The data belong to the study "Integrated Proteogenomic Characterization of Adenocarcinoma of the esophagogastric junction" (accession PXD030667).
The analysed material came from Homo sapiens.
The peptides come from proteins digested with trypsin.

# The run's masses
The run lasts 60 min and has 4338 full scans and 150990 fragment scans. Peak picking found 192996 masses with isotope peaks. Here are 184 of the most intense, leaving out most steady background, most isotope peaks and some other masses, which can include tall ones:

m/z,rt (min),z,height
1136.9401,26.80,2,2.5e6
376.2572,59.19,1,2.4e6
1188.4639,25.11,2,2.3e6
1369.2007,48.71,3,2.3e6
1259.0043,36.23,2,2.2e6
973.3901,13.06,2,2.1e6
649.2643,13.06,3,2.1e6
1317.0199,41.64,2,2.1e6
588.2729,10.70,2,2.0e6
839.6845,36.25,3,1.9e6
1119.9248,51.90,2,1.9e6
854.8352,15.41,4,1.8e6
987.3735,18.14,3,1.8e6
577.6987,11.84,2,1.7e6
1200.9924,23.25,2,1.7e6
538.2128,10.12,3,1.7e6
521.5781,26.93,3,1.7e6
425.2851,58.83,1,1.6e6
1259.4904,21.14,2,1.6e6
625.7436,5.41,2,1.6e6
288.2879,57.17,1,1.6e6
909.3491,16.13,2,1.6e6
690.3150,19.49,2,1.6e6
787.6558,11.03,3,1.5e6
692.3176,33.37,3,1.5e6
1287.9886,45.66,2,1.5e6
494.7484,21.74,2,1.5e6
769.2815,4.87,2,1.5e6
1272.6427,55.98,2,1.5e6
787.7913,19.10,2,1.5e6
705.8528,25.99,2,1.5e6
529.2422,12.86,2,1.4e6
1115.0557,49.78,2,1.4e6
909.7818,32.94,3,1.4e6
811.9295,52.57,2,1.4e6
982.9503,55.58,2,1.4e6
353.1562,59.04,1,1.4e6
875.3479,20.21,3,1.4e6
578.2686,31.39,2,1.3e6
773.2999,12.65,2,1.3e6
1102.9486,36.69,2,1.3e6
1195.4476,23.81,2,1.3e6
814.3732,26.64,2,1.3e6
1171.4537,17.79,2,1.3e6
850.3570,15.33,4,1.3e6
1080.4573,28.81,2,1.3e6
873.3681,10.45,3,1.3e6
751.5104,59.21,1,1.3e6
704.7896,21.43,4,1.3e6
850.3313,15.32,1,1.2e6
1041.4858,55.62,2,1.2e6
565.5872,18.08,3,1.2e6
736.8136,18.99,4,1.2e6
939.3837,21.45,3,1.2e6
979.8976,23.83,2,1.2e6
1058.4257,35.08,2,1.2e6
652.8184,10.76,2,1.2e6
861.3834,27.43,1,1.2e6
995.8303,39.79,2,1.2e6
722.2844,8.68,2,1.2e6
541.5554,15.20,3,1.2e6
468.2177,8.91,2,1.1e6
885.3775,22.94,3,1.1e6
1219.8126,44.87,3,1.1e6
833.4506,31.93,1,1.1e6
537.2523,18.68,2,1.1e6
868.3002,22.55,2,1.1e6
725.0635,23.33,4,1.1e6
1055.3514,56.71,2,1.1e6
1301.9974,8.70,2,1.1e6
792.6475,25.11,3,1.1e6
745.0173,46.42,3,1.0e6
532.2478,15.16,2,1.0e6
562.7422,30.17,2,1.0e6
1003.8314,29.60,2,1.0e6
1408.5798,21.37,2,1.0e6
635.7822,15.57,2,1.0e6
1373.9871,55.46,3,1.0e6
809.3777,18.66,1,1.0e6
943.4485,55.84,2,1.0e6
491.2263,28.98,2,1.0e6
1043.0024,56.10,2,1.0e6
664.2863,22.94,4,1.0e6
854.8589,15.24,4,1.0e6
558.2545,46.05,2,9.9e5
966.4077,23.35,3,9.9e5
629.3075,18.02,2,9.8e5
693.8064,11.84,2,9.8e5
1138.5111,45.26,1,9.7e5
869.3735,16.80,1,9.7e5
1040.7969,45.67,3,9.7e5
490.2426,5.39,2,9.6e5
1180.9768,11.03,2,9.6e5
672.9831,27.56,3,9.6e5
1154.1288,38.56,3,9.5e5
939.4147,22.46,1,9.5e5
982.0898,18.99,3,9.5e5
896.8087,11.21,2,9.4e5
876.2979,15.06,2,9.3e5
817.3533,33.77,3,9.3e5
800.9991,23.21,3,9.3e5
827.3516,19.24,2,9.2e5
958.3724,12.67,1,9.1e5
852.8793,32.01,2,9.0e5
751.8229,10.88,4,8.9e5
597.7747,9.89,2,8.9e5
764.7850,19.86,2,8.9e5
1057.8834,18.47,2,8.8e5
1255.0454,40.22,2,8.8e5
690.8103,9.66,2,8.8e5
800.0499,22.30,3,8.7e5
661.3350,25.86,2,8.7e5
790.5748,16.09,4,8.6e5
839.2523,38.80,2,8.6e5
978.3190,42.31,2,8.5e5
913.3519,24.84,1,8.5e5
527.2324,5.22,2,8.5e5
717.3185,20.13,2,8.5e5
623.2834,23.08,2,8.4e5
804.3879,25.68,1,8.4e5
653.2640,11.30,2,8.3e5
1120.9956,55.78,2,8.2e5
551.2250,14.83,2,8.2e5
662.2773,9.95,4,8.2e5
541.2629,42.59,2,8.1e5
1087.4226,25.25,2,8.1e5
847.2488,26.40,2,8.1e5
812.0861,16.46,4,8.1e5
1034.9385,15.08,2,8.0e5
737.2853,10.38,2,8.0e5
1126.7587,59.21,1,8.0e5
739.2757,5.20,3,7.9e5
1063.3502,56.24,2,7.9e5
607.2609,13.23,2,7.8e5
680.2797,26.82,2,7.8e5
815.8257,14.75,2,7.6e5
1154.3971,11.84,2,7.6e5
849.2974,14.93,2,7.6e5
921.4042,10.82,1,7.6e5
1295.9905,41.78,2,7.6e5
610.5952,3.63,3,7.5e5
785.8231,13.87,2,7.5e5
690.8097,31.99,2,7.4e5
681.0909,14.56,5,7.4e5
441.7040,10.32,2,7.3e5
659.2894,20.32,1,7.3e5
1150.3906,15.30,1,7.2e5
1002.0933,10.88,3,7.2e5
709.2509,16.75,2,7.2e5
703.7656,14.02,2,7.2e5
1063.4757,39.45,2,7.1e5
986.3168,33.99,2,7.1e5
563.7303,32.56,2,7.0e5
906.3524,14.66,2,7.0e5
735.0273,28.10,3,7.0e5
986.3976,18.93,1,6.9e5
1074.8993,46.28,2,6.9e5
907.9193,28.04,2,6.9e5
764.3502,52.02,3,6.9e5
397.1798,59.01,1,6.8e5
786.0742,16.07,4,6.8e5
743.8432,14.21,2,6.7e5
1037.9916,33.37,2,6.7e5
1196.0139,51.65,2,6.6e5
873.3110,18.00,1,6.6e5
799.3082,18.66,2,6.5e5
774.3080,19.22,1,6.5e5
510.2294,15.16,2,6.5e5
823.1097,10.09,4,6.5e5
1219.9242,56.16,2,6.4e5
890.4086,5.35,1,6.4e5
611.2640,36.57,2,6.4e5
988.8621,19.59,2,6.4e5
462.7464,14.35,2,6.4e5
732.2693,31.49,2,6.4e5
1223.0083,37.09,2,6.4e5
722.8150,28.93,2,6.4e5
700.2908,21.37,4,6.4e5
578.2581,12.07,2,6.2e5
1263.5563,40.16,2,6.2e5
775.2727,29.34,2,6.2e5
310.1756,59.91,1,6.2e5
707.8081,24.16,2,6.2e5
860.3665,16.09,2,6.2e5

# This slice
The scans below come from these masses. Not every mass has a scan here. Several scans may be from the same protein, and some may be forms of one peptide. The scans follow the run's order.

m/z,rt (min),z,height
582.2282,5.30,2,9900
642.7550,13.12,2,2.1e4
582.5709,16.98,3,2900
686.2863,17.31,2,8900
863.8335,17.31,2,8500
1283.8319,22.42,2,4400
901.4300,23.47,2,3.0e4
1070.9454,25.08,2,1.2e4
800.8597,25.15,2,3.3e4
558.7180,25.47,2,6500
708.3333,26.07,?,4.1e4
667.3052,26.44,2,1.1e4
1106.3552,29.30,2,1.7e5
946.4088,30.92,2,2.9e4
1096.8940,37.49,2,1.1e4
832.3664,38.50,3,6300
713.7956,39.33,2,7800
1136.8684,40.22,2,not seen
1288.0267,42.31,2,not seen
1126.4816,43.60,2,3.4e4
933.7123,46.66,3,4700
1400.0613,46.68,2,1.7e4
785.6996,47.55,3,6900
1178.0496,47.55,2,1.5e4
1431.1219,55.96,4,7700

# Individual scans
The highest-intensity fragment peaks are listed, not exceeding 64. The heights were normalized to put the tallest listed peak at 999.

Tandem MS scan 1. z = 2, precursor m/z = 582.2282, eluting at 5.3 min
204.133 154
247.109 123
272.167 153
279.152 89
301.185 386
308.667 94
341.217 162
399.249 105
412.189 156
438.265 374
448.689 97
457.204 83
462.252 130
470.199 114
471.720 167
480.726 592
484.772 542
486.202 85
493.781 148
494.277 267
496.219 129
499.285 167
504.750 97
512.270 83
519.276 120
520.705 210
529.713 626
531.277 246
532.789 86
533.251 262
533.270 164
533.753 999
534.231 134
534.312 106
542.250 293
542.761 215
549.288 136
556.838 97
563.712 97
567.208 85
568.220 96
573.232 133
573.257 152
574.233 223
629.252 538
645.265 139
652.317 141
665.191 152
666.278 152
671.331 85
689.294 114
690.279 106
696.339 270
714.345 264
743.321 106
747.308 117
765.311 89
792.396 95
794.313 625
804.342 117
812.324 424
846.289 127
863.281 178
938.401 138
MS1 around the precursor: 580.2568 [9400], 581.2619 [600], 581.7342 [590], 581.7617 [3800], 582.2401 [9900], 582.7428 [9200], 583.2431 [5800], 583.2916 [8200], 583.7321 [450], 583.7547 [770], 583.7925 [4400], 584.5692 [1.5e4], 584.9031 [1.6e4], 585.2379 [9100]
Call: GDTSHS[Phospho]PTPGK [leaning, 75%] or GDTS[Phospho]HSPTPGK [doubtful, 15%]
The peaks do not settle the modification site.
Explained peaks (best match): 301.185 = y3, 533.251 = precursor-H3PO4 2+, 863.281 = b8, 499.285 = y5, 204.133 = y2, 665.191 = b6, 666.278 = y6, 573.232 = precursor-H2O 2+, 496.219 = y9 2+, 792.396 = y8-H3PO4, 765.311 = b8-H3PO4, 567.208 = b6-H3PO4

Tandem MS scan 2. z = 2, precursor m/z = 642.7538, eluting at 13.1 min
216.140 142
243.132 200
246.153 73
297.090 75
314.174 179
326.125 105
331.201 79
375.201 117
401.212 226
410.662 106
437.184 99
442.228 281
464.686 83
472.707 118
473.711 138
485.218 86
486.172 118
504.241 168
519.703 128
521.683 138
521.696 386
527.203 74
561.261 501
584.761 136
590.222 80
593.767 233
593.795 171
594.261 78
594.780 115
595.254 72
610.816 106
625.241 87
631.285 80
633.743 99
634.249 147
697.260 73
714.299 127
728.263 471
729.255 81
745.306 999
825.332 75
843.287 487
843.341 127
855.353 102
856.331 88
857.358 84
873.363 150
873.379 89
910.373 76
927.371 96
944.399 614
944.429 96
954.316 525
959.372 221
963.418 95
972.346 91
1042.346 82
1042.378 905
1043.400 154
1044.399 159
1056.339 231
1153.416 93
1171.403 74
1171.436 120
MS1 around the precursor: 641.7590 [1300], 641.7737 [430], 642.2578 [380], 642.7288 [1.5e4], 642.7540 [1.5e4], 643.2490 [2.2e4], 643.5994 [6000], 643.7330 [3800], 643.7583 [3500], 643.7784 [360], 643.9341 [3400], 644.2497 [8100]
Call: LEAQDS[Phospho]GEEAR [confident, 99%]
Explained peaks: 745.306 = y7-H3PO4, 1042.378 = y9, 944.399 = y9-H3PO4, 954.316 = y8-NH3, 561.261 = y5, 843.287 = y7, 728.263 = y6, 521.696 = y9 2+, 442.228 = b4, 593.767 = precursor-H3PO4 2+, 243.132 = b2, 314.174 = b3, 504.241 = y4, 873.363 = y8-H3PO4, 634.249 = precursor-NH3 2+, 1171.436 = y10, 472.707 = y9-H3PO4 2+, 486.172 = y8 2+, 375.201 = y3, 437.184 = y8-H3PO4 2+, 633.743 = precursor-H2O 2+, 1153.416 = y10-H2O, 246.153 = y2

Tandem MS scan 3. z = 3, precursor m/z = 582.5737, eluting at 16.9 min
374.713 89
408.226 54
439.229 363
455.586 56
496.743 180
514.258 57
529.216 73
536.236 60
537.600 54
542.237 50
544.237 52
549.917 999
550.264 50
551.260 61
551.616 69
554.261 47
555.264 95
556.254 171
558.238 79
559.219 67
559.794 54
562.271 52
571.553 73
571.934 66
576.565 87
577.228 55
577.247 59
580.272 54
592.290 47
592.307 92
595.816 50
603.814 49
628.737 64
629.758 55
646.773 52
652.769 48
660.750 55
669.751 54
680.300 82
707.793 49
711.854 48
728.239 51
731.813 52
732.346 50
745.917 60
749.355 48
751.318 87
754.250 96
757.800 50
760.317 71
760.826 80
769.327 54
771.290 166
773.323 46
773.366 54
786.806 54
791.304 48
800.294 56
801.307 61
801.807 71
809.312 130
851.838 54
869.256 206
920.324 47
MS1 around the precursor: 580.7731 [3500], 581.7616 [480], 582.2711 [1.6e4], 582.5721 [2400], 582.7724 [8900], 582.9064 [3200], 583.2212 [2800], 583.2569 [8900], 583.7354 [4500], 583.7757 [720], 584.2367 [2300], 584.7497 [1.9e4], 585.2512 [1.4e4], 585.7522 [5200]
Call: AERDS[Phospho]DDERPSFGGK [confident, 99%]
Explained peaks: 549.917 = precursor-H3PO4 3+, 439.229 = y8 2+, 869.256 = b7, 496.743 = y9 2+, 771.290 = b7-H3PO4, 754.250 = b6, 592.307 = y6, 374.713 = y7 2+, 576.565 = precursor-H2O 3+, 751.318 = b14-H3PO4 2+, 577.247 = b10-H3PO4 2+, 800.294 = b14 2+, 660.750 = b11-H2O 2+, 408.226 = y4, 669.751 = b11 2+, 791.304 = b14-H2O 2+, 554.261 = y10 2+, 773.323 = y13 2+

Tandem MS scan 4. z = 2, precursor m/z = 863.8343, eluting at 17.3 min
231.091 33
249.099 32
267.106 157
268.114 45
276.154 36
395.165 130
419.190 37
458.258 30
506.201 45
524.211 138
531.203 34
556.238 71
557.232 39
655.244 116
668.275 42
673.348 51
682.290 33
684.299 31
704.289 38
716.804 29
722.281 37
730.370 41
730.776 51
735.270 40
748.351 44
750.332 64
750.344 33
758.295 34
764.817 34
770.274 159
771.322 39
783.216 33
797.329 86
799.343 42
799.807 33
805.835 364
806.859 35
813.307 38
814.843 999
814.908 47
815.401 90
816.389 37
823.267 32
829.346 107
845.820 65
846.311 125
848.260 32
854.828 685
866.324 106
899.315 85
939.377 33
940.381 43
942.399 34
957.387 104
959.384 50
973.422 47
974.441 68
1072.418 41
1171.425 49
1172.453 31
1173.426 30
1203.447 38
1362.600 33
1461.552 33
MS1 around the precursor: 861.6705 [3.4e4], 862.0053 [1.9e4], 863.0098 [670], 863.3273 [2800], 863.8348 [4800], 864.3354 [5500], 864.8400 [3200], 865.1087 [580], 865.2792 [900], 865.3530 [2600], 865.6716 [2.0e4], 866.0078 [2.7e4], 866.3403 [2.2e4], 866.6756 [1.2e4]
Call: EHQEMDEGSQS[Phospho]LEK [confident, 99%]
Explained peaks: 814.843 = precursor-H3PO4 2+, 854.828 = precursor-H2O 2+, 770.274 = b6, 267.106 = b2, 524.211 = b4, 395.165 = b3, 655.244 = b5, 957.387 = y8, 899.315 = b7, 556.238 = y4, 974.441 = y9-H3PO4, 750.332 = y13-H3PO4 2+, 730.776 = y12 2+, 673.348 = y6-H3PO4, 1171.425 = b10, 506.201 = b4-H2O, 940.381 = y8-NH3, 730.370 = y7-H3PO4, 1072.418 = y9, 771.322 = y6, 1203.447 = y10, 722.281 = y12-NH3 2+, 276.154 = y2, 1362.600 = y12-H3PO4, 939.377 = y8-H2O, 249.099 = b2-H2O, 684.299 = y5, 458.258 = y4-H3PO4

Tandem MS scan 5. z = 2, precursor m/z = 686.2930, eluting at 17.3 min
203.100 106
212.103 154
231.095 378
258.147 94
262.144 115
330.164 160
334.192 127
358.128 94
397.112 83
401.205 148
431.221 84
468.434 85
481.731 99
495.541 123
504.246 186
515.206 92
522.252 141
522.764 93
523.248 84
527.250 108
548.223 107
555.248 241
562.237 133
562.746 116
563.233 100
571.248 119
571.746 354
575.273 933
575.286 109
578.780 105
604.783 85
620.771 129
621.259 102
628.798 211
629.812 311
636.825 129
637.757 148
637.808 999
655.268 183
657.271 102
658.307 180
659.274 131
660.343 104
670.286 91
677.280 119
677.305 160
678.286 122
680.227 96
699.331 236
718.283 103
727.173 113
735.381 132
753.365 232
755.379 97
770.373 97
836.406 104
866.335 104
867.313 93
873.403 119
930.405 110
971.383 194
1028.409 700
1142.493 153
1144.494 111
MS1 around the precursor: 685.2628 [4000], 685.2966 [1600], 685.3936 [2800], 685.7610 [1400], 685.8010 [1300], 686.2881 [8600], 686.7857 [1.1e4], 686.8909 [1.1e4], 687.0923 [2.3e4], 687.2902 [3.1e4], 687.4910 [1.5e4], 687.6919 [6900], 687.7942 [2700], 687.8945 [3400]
Call: TELGSQT[Phospho]PESSR [fairly confident, 85%]
Explained peaks: 575.273 = y5, 1028.409 = y9, 231.095 = b2, 699.331 = b7-H3PO4, 971.383 = y8, 658.307 = y6-H3PO4, 401.205 = b4, 522.252 = y10-H3PO4 2+, 562.237 = y10-H2O 2+, 571.248 = y10 2+, 677.280 = precursor-H2O 2+, 873.403 = y8-H3PO4, 203.100 = a2, 866.335 = y7-H2O, 258.147 = internal LGS, 867.313 = y7-NH3, 397.112 = internal SQT[Phospho]

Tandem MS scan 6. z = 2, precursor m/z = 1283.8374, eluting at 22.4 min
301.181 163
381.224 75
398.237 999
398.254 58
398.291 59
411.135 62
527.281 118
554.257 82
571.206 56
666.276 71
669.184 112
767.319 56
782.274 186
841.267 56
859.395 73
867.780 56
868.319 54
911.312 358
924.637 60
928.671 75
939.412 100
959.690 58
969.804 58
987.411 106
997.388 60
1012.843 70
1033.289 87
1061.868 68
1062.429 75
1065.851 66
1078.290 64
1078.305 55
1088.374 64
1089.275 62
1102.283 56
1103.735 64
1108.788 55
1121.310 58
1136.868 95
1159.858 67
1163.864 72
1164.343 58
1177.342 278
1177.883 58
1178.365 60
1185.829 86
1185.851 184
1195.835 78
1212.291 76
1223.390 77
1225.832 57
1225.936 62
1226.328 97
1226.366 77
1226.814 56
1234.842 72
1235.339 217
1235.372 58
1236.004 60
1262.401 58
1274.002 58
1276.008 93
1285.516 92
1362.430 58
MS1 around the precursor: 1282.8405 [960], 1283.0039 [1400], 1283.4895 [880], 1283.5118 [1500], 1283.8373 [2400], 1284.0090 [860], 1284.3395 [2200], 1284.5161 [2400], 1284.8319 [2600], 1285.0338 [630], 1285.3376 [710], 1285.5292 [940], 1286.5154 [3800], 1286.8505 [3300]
Call: unidentified

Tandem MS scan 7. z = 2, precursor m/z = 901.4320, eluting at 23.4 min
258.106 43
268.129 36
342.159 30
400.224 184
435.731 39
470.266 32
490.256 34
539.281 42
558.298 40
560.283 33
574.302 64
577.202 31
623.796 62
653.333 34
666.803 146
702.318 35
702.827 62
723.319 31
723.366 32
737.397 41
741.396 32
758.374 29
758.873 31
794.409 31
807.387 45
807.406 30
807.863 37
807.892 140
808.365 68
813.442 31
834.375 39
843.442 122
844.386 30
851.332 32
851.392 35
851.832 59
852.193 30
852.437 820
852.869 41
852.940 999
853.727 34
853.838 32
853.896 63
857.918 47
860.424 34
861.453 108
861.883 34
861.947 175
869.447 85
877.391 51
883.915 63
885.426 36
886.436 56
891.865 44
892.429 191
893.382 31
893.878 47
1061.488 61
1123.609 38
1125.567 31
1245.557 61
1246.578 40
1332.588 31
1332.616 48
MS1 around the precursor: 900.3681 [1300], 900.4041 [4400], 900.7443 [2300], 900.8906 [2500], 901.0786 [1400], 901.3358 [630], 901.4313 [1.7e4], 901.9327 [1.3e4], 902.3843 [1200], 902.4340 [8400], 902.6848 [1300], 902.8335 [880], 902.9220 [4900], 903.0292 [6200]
Call: STPLASPSPSPGRS[Phospho]PQR [fairly confident, 90%] or STPLASPSPS[Phospho]PGRSPQR [doubtful, 5%]
The peaks do not settle the modification site.
Explained peaks (best match): 852.940 = precursor-H3PO4 2+ isotope, 852.437 = precursor-H3PO4 2+, 892.429 = precursor-H2O 2+, 400.224 = y3, 666.803 = y12 2+, 574.302 = y11-H3PO4 2+, 1061.488 = y9, 1245.557 = y11, 877.391 = y7, 1332.616 = y12, 857.918 = y16 2+, 807.387 = y15 2+, 539.281 = b6-H2O, 268.129 = b3-H2O, 702.318 = y13 2+, 653.333 = y13-H3PO4 2+, 723.366 = b8-H2O, 470.266 = b5, 758.873 = y14 2+, 723.319 = y5

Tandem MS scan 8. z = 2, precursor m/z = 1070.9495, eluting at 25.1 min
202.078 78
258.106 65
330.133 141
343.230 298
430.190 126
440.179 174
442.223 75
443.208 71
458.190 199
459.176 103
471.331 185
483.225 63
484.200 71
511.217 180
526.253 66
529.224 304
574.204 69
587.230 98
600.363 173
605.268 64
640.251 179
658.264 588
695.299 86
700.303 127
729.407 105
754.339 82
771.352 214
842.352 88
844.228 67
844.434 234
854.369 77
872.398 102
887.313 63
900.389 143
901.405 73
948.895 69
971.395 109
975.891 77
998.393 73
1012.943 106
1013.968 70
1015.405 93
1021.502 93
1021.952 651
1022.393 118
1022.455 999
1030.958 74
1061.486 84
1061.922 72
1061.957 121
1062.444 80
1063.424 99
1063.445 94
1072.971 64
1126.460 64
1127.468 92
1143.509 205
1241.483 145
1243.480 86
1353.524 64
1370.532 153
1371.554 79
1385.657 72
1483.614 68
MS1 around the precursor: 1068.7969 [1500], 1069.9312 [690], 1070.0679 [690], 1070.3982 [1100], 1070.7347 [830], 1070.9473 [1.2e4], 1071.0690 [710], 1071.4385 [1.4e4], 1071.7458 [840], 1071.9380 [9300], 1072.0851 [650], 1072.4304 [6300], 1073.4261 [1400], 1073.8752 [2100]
Call: GAAEEAELEDS[Phospho]DDEEKPVK [confident, 99%]
Explained peaks: 1022.455 = precursor-H3PO4 2+ isotope, 1021.952 = precursor-H3PO4 2+, 658.264 = b7, 529.224 = b6, 343.230 = y3, 844.434 = y7, 771.352 = b8, 1143.509 = y10-H3PO4, 458.190 = b5, 471.331 = y4, 511.217 = b6-H2O, 640.251 = b7-H2O, 440.179 = b5-H2O, 600.363 = y5, 1370.532 = y11, 1241.483 = y10, 900.389 = b9, 430.190 = a5, 971.395 = y16 2+, 729.407 = y6, 872.398 = a9, 1015.405 = b10, 842.352 = y14 2+, 1062.444 = precursor-NH3 2+, 998.393 = y17-NH3 2+, 1385.657 = y12-H3PO4, 1061.922 = precursor-H2O 2+, 443.208 = internal EAEL, 948.895 = b18-H3PO4 2+, 1483.614 = y12, 1126.460 = y9, 1353.524 = y11-NH3

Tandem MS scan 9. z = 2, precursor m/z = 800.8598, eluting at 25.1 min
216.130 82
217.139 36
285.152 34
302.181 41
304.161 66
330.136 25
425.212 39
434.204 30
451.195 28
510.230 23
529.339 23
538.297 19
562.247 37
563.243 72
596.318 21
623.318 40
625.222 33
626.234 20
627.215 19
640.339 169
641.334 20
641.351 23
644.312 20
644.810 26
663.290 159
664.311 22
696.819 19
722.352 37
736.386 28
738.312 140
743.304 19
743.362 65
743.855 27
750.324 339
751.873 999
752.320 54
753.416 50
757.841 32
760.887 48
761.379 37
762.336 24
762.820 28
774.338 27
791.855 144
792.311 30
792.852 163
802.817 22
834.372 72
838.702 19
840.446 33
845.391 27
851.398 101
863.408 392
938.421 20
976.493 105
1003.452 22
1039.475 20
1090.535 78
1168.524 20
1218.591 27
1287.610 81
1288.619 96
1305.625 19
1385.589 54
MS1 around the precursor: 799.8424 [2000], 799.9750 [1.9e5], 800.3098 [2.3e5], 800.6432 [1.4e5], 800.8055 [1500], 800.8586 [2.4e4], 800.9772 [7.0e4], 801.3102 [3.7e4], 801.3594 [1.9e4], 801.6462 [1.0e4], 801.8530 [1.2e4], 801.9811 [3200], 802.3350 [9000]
Call: SKS[Phospho]QNILSTEEER [confident, 99%]
Explained peaks: 751.873 = precursor-H3PO4 2+, 863.408 = y7, 750.324 = y6, 640.339 = b6-H3PO4, 663.290 = y5, 791.855 = precursor-H2O 2+, 738.312 = b6, 976.493 = y8, 851.398 = b7, 1288.619 = y11-H3PO4 isotope, 216.130 = b2, 1287.610 = y11-H3PO4, 1090.535 = y9, 834.372 = b7-NH3, 304.161 = y2, 1385.589 = y11, 753.416 = b7-H3PO4, 562.247 = y4, 285.152 = b3-H3PO4, 840.446 = b8-H3PO4, 845.391 = y7-H2O, 1218.591 = y10, 644.810 = y11-H3PO4 2+ isotope, 644.312 = y11-H3PO4 2+, 1039.475 = b9, 938.421 = b8, 1168.524 = b10

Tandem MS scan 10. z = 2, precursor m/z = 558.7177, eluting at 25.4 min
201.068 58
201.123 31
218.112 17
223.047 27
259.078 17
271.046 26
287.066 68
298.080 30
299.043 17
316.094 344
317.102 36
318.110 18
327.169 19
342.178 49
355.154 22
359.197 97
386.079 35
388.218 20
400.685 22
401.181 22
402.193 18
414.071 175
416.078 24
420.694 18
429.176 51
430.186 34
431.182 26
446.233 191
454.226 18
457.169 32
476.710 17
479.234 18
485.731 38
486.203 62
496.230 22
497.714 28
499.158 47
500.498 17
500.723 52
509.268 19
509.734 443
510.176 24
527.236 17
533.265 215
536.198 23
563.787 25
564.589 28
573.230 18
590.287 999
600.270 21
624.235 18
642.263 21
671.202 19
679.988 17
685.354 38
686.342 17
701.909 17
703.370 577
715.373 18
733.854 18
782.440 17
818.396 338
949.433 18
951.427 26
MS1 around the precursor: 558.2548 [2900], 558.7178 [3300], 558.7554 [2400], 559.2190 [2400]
Call: S[Phospho]MDLGSSPSR [confident, 99%]
Explained peaks: 590.287 = y6, 703.370 = y7, 509.734 = precursor-H3PO4 2+, 316.094 = b3-H3PO4, 818.396 = y8, 533.265 = y5, 446.233 = y4, 414.071 = b3, 359.197 = y3, 486.203 = b5-H3PO4, 201.068 = b2-H3PO4, 429.176 = b4-H3PO4, 342.178 = y3-NH3, 685.354 = y7-H2O, 386.079 = a3, 271.046 = a2, 671.202 = b6, 573.230 = b6-H3PO4, 949.433 = y9, 686.342 = y7-NH3, 299.043 = b2

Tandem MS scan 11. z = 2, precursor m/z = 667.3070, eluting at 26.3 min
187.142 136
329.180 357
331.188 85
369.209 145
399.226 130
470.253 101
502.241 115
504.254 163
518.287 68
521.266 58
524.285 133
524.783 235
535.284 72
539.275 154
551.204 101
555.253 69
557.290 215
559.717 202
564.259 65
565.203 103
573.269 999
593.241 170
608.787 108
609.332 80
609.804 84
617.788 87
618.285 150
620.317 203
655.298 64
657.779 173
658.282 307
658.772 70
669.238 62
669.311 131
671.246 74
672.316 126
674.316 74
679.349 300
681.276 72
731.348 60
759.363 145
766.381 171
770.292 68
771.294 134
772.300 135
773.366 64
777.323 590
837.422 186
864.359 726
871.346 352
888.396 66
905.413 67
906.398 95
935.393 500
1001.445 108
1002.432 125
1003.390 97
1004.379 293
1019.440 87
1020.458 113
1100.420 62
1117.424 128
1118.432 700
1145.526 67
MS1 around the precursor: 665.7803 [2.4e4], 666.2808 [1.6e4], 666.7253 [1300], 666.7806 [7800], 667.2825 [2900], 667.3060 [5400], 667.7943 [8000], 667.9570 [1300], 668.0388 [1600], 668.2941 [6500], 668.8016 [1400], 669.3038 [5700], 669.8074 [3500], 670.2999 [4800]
Compared with scan 7, this peptide measures about 468.25 Da lighter. Shifted by that mass, divided by the ion's charge: scan 7's y9 to 593.241 (y5 here), y11 to 777.323 (y7 here), y12 to 864.359 (y8 here), y15 2+ to 573.269 (y11 2+ here).
Call: STPLASPSPS[Phospho]PGR [fairly confident, 85%]
Explained peaks: 573.269 = y11 2+, 864.359 = y8, 777.323 = y7, 935.393 = y9, 679.349 = y7-H3PO4, 557.290 = b6, 837.422 = y9-H3PO4, 766.381 = y8-H3PO4, 593.241 = y5, 539.275 = b6-H2O, 369.209 = internal PLAS, 524.285 = y11-H3PO4 2+, 399.226 = b4, 470.253 = b5, 1145.526 = y11, 564.259 = y11-H2O 2+

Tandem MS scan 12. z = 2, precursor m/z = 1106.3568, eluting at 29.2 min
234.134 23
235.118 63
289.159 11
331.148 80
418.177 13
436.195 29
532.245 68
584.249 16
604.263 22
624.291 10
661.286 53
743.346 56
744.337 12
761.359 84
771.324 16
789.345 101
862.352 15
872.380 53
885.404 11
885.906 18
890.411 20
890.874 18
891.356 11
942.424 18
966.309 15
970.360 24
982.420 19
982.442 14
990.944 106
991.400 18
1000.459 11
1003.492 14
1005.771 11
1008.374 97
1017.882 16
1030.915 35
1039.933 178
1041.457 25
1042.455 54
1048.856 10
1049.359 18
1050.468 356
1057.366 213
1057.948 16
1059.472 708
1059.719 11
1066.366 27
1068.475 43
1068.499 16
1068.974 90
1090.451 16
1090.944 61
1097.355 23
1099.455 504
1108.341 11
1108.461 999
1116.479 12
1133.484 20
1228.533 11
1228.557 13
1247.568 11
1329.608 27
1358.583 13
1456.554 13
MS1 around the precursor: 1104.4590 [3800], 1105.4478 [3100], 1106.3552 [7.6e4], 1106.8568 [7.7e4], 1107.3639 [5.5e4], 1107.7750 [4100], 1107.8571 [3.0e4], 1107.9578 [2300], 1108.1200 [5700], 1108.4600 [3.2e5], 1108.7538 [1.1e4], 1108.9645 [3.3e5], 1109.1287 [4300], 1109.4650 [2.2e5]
Call: unidentified

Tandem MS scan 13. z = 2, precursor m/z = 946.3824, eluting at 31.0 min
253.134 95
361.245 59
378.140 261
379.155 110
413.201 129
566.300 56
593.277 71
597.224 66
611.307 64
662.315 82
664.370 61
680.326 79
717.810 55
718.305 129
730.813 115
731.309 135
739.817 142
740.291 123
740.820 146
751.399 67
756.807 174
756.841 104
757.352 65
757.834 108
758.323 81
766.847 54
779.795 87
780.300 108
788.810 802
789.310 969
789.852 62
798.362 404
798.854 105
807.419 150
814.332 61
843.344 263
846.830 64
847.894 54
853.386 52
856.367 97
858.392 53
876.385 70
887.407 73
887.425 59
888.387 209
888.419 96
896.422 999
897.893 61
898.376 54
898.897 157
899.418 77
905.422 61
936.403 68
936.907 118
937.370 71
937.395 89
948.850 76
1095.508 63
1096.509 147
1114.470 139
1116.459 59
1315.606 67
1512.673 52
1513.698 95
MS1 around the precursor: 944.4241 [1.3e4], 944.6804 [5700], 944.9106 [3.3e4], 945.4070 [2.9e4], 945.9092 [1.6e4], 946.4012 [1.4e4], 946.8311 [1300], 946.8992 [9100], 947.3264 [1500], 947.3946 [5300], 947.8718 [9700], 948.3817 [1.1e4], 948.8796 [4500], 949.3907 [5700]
Call: none found

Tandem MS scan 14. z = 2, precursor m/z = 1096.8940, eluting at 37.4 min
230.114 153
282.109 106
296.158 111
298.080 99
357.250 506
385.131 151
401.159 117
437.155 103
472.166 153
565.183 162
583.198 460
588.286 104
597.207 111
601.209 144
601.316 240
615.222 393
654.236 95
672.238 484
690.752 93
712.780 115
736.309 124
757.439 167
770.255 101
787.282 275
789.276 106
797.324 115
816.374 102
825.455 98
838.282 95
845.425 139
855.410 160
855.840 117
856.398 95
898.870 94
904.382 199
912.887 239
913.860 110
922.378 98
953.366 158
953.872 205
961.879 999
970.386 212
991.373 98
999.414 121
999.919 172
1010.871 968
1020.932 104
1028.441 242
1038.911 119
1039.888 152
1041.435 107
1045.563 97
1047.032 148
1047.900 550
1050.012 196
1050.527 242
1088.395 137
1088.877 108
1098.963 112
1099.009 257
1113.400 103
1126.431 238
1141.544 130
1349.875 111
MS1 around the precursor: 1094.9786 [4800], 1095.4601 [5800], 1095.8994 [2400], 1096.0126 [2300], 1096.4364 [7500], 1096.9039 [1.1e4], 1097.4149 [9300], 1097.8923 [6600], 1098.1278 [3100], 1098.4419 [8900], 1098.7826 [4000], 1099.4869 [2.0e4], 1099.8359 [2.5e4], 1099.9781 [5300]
Call: GDPDSEADS[Phospho]IDS[Phospho]DQEDPLK [confident, 99%]
Explained peaks: 961.879 = y17-H3PO4 2+, 1010.871 = y17 2+, 1047.900 = precursor-H3PO4 2+, 357.250 = y3, 672.238 = b7, 583.198 = b6-H2O, 615.222 = internal PDSEAD, 787.282 = b8, 1028.441 = y9-H3PO4, 601.316 = y5, 1126.431 = y9, 472.166 = b5, 385.131 = b4, 601.209 = b6, 1088.395 = precursor-NH3 2+, 1141.544 = y10-H3PO4, 855.840 = y15-H3PO4 2+, 654.236 = b7-H2O

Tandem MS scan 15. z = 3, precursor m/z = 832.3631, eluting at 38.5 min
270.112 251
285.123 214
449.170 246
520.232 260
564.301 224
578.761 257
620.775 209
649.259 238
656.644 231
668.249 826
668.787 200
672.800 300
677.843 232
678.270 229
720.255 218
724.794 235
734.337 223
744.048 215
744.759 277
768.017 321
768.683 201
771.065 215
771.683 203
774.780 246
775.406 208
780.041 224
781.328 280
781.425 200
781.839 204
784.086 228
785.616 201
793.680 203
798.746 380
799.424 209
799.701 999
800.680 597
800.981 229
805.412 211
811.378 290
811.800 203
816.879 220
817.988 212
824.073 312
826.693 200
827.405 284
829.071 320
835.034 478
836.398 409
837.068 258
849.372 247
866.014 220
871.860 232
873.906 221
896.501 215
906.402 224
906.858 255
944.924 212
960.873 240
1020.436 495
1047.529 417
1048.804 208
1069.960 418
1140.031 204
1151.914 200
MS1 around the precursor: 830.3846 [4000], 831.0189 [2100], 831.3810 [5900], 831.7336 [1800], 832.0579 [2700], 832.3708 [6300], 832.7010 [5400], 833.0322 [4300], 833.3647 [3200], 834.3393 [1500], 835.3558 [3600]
Call: S[Phospho]RSIEDDEEGHLIC[Carbamidomethyl]QSGDVLR [tentative, 50%] or SRS[Phospho]IEDDEEGHLIC[Carbamidomethyl]QSGDVLR [doubtful, 5%]
The peaks do not settle the modification site.
Explained peaks (best match): 799.701 = precursor-H3PO4 3+, 668.249 = b11 2+, 1047.529 = y9, 781.328 = b13 2+, 724.794 = b12 2+, 677.843 = y12 2+, 826.693 = precursor-NH3 3+

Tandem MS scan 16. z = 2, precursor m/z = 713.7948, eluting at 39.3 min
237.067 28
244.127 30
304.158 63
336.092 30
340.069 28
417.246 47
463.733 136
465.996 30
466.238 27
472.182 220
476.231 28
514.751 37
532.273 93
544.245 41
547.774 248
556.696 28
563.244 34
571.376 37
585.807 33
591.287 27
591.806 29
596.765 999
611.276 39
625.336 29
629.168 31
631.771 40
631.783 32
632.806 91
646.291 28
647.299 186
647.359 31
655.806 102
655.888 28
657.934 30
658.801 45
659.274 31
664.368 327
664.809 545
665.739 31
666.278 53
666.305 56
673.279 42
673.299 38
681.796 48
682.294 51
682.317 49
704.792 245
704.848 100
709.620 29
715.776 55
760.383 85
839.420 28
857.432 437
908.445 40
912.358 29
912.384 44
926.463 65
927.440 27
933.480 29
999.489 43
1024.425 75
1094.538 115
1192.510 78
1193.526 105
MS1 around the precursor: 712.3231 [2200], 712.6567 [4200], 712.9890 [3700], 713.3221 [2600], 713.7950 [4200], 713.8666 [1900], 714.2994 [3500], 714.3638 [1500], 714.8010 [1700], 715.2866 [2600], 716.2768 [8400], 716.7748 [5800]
Call: M[Oxidation]SPAS[Phospho]PIDDIER [confident, 99%]
Explained peaks: 596.765 = y10 2+, 664.809 = precursor-H3PO4 2+, 857.432 = y7, 547.774 = y10-H3PO4 2+, 704.792 = precursor-H2O 2+, 472.182 = b5-H3PO4, 647.299 = y5, 463.733 = y8-H3PO4 2+, 1094.538 = y10-H3PO4, 532.273 = y4, 760.383 = y6, 1192.510 = y10, 1024.425 = y8, 926.463 = y8-H3PO4, 304.158 = y2, 682.294 = precursor-CH4SO 2+ isotope, 682.317 = b7-H3PO4, 681.796 = precursor-CH4SO 2+, 417.246 = y3, 912.384 = b9-H3PO4, 631.771 = y11-NH3 2+, 336.092 = internal PAS[Phospho], 839.420 = y7-H2O, 591.287 = y11-H3PO4 2+

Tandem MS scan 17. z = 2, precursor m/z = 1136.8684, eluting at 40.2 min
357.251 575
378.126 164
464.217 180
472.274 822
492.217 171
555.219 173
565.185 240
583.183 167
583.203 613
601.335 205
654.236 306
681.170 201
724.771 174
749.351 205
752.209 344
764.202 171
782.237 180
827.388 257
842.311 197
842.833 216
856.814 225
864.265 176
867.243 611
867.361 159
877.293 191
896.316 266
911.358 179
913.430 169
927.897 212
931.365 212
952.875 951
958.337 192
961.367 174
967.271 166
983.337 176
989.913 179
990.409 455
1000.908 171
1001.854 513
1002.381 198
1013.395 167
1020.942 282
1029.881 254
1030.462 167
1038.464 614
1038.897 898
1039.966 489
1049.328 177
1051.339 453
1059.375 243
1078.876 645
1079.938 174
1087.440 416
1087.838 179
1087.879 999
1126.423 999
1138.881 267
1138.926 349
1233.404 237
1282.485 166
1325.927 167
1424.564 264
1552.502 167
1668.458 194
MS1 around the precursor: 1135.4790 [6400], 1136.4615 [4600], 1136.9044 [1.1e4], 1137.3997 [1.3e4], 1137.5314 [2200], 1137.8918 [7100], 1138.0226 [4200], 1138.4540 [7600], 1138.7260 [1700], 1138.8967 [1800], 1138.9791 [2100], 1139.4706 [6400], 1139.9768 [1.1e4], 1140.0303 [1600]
Against scan 14, the neutral mass is about 79.95 Da heavier. Recurring here: scan 14's y3 and y9. Shifted by that mass: that scan's b6 to 681.170, b8 to 867.243.
Call: GDPDS[Phospho]EADS[Phospho]IDS[Phospho]DQEDPLK [fairly confident, 95%]
Explained peaks: 1087.879 = precursor-H3PO4 2+, 1126.423 = y9, 472.274 = y4, 583.203 = b6-H3PO4, 867.243 = b8, 357.251 = y3, 1001.854 = y17-H3PO4 2+, 752.209 = b7, 654.236 = b7-H3PO4, 1059.375 = y18-H3PO4 2+, 681.170 = b6, 1049.328 = b10-H3PO4, 913.430 = y8-H3PO4

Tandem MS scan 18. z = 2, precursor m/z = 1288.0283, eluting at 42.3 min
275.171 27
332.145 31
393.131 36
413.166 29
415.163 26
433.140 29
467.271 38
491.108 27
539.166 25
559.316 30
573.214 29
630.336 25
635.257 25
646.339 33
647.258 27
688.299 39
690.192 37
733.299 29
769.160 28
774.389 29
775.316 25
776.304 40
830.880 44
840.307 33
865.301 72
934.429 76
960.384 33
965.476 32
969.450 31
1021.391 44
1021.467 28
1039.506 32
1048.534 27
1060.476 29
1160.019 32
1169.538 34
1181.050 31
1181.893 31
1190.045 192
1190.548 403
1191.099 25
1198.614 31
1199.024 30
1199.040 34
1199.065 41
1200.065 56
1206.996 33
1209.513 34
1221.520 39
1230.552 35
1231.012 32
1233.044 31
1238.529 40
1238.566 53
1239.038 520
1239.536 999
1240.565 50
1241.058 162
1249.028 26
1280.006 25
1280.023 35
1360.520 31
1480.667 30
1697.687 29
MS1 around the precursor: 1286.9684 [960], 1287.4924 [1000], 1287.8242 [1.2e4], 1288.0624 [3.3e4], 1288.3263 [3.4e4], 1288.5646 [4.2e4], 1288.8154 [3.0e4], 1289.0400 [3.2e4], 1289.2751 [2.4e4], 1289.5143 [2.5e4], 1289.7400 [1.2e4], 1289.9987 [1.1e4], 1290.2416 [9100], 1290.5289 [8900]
Call: S[Phospho]RS[Phospho]IEDDEEGHLIC[Carbamidomethyl]QSGDVLR [leaning, 75%] or S[Phospho]RSIEDDEEGHLIC[Carbamidomethyl]QS[Phospho]GDVLR [doubtful, 10%]
The peaks do not settle the modification site.
Explained peaks (best match): 1239.536 = precursor-H3PO4 2+ isotope, 1239.038 = precursor-H3PO4 2+, 934.429 = y8, 865.301 = b7-H3PO4, 393.131 = b3-H3PO4, 646.339 = y6, 559.316 = y5, 491.108 = b3, 635.257 = b5-H3PO4

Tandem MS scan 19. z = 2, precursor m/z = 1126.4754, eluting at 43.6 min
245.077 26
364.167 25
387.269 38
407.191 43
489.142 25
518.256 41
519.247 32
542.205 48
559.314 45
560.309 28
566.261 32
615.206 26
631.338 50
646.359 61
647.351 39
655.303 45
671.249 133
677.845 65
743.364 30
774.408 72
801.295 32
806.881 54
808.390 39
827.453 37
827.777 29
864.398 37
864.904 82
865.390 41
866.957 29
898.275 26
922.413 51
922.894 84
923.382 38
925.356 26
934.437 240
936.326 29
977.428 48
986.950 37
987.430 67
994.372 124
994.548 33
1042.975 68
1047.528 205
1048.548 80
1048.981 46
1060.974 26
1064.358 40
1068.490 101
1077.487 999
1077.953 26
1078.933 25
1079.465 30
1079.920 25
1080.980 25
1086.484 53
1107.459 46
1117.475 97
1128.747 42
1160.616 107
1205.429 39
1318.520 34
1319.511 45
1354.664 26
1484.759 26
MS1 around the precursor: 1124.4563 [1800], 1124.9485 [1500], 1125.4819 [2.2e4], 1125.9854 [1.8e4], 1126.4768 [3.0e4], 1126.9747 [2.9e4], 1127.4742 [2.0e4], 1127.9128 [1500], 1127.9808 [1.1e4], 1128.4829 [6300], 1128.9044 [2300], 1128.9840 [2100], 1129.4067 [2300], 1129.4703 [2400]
Call: S[Phospho]IEDDEEGHLIC[Carbamidomethyl]QSGDVLR [confident, 99%]
Explained peaks: 1077.487 = precursor-H3PO4 2+, 934.437 = y8, 1047.528 = y9, 671.249 = b6-H3PO4, 994.372 = b9-H3PO4, 1160.616 = y10, 1117.475 = precursor-H2O 2+, 774.408 = y7, 1042.975 = y18 2+, 677.845 = y12 2+, 646.359 = y6, 806.881 = y14 2+, 542.205 = b5-H3PO4, 977.428 = y17-H2O 2+, 1107.459 = b10-H3PO4, 559.314 = y5, 1205.429 = b10, 387.269 = y3, 864.398 = y15 2+, 1318.520 = b11, 898.275 = b7, 1354.664 = y12, 245.077 = internal ED, 489.142 = internal EDDE

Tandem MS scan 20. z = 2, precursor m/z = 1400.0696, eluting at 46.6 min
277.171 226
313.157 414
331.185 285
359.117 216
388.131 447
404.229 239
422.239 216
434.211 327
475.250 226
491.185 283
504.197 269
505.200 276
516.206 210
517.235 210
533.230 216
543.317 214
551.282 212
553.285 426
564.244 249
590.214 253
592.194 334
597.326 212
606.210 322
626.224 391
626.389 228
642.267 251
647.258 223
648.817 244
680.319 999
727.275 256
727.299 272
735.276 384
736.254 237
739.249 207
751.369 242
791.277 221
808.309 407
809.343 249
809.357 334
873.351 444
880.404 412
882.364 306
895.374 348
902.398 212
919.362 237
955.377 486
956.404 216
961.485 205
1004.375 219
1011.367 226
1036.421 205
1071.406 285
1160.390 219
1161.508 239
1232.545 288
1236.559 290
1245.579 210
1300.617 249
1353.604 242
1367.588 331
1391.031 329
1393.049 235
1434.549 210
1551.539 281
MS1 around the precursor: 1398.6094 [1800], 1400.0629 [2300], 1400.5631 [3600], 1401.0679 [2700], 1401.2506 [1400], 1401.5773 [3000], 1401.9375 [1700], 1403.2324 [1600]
Call: TTQSM[Oxidation]QDFPVVDS[Phospho]EEEAEEEFQK [fairly confident, 90%]
Explained peaks: 680.319 = y5, 955.377 = b8, 388.131 = internal EEE, 880.404 = y7, 808.309 = b7, 809.357 = y6, 1232.545 = b11-H2O, 404.229 = y3-H2O, 791.277 = b7-NH3, 422.239 = y3, 551.282 = y4, 1434.549 = y11

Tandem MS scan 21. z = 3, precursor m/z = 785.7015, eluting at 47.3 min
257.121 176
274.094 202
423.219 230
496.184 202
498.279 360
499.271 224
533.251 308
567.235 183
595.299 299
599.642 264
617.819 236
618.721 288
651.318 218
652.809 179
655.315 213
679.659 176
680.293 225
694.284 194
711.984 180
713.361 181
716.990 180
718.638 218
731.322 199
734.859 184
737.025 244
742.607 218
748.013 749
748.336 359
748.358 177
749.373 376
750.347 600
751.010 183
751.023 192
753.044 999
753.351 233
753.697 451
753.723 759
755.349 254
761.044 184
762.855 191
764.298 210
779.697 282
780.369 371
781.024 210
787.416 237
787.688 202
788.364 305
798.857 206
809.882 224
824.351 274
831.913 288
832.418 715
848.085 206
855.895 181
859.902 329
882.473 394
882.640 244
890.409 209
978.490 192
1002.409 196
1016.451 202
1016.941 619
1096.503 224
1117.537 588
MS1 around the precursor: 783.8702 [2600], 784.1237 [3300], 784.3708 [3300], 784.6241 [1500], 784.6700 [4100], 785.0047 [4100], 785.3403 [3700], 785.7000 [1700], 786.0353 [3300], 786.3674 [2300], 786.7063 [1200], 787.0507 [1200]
Call: LPISDS[Phospho]PPDTQEIHVIEQEK [leaning, 75%] or LPIS[Phospho]DSPPDTQEIHVIEQEK [doubtful, 15%]
The peaks do not settle the modification site.
Explained peaks (best match): 753.044 = precursor-H3PO4 3+, 748.013 = y19 3+, 882.473 = y7, 498.279 = y8 2+, 533.251 = y4, 595.299 = b6-H3PO4, 831.913 = y14 2+, 779.697 = precursor-H2O 3+, 617.819 = y10-H2O 2+, 1096.503 = b19-NH3 2+, 1016.451 = y17 2+, 1002.409 = b9, 734.859 = y12 2+

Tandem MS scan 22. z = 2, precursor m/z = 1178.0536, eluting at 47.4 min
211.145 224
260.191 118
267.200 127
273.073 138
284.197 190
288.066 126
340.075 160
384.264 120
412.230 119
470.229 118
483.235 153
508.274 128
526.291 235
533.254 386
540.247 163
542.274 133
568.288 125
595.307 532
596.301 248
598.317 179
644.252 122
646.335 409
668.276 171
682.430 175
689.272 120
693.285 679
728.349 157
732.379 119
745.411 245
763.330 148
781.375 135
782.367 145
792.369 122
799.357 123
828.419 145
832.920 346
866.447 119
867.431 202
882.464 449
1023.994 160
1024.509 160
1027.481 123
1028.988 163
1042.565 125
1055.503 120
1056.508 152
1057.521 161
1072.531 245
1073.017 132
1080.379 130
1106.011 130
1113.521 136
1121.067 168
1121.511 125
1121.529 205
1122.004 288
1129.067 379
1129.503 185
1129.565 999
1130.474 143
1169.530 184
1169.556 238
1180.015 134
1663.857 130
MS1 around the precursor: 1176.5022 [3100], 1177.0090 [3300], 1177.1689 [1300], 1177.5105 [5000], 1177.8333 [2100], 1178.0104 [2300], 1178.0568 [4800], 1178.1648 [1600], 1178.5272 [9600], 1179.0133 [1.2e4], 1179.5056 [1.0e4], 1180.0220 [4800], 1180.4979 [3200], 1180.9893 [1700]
Call: LPISDS[Phospho]PPDTQEIHVIEQEK [fairly confident, 85%]
Explained peaks: 1129.565 = precursor-H3PO4 2+ isotope, 693.285 = b6, 595.307 = b6-H3PO4, 882.464 = y7, 646.335 = y5, 533.254 = y4, 1129.067 = precursor-H3PO4 2+, 1122.004 = y19 2+ isotope, 745.411 = y6, 1072.531 = y19-H3PO4 2+, 1169.556 = precursor-NH3 2+, 526.291 = b5, 211.145 = b2, 1023.994 = y18-H3PO4 2+, 508.274 = b5-H2O, 1121.511 = y19 2+, 866.447 = y15-H3PO4 2+

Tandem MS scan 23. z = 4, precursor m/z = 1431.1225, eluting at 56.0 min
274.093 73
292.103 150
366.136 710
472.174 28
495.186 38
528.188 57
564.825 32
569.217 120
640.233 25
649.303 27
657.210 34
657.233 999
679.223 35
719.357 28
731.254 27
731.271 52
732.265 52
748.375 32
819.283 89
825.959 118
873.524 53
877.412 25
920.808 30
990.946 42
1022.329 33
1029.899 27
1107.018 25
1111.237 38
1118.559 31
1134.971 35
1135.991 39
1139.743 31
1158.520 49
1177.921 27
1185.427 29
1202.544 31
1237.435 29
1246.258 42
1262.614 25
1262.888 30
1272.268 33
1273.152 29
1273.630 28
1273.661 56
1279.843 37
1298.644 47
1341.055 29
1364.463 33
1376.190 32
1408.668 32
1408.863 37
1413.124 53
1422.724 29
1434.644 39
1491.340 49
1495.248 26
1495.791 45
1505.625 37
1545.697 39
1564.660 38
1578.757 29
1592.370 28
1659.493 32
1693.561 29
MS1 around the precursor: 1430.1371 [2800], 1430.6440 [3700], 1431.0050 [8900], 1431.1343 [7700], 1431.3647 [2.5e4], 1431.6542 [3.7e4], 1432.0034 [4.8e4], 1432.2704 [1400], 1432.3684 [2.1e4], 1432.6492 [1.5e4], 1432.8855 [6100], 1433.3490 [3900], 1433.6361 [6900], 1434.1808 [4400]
Call: unidentified

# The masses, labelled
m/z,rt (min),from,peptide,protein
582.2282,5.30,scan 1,GDTSHS[Phospho]PTPGK (site uncertain),CTTNBP2NL
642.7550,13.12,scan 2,LEAQDS[Phospho]GEEAR,AHCTF1
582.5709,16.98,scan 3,AERDS[Phospho]DDERPSFGGK,TFIP11
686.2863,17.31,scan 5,TELGSQT[Phospho]PESSR,KANSL2
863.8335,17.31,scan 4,EHQEMDEGSQS[Phospho]LEK,AHCTF1
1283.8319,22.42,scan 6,unassigned,-
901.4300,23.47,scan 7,STPLASPSPSPGRS[Phospho]PQR (site uncertain),AHCTF1
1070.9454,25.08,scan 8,GAAEEAELEDS[Phospho]DDEEKPVK,TFIP11
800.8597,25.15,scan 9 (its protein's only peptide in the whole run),SKS[Phospho]QNILSTEEER,SLC18B1 (rests on one peptide)
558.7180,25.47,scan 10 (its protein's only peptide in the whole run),S[Phospho]MDLGSSPSR,PARD3 (rests on one peptide)
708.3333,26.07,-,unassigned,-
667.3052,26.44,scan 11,STPLASPSPS[Phospho]PGR,AHCTF1
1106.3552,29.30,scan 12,unassigned,-
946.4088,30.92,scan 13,unassigned,-
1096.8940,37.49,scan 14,GDPDSEADS[Phospho]IDS[Phospho]DQEDPLK,KANSL2
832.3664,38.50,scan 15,S[Phospho]RSIEDDEEGHLIC[Carbamidomethyl]QSGDVLR (uncertain),"CLK4, if the peptide is right"
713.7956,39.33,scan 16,M[Oxidation]SPAS[Phospho]PIDDIER,EAF2
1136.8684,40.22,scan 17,GDPDS[Phospho]EADS[Phospho]IDS[Phospho]DQEDPLK,KANSL2
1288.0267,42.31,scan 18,S[Phospho]RS[Phospho]IEDDEEGHLIC[Carbamidomethyl]QSGDVLR (site uncertain),CLK4
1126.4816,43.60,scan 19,S[Phospho]IEDDEEGHLIC[Carbamidomethyl]QSGDVLR,CLK4
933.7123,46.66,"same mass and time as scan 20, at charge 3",TTQSM[Oxidation]QDFPVVDS[Phospho]EEEAEEEFQK,TFIP11
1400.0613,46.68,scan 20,TTQSM[Oxidation]QDFPVVDS[Phospho]EEEAEEEFQK,TFIP11
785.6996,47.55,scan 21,LPISDS[Phospho]PPDTQEIHVIEQEK (site uncertain),AHCTF1
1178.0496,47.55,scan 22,LPISDS[Phospho]PPDTQEIHVIEQEK,AHCTF1
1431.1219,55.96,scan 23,unassigned,-

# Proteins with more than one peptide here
- Scans 2, 4, 7, 11, 21 and 22: 5 peptides of Protein ELYS (AHCTF1, Q8WYP5). These scans cover residues 1209-1225, 1287-1300 and 1508-1538 of its 2266 residues.
- Scans 3, 8 and 20: 3 peptides of Tuftelin-interacting protein 11 (TFIP11, Q9UBB9). These scans cover residues 55-69, 88-106 and 198-220 of its 837 residues.
- Scans 5, 14 and 17: 2 peptides of KAT8 regulatory NSL complex subunit 2 (KANSL2, Q9H9L4). These scans cover residues 125-136 and 164-182 of its 492 residues.
- Scans 18 and 19: 2 peptides of Dual specificity protein kinase CLK4 (CLK4, Q9HAZ1). These scans cover residues 136-156 of its 481 residues. Scan 15 may belong here too.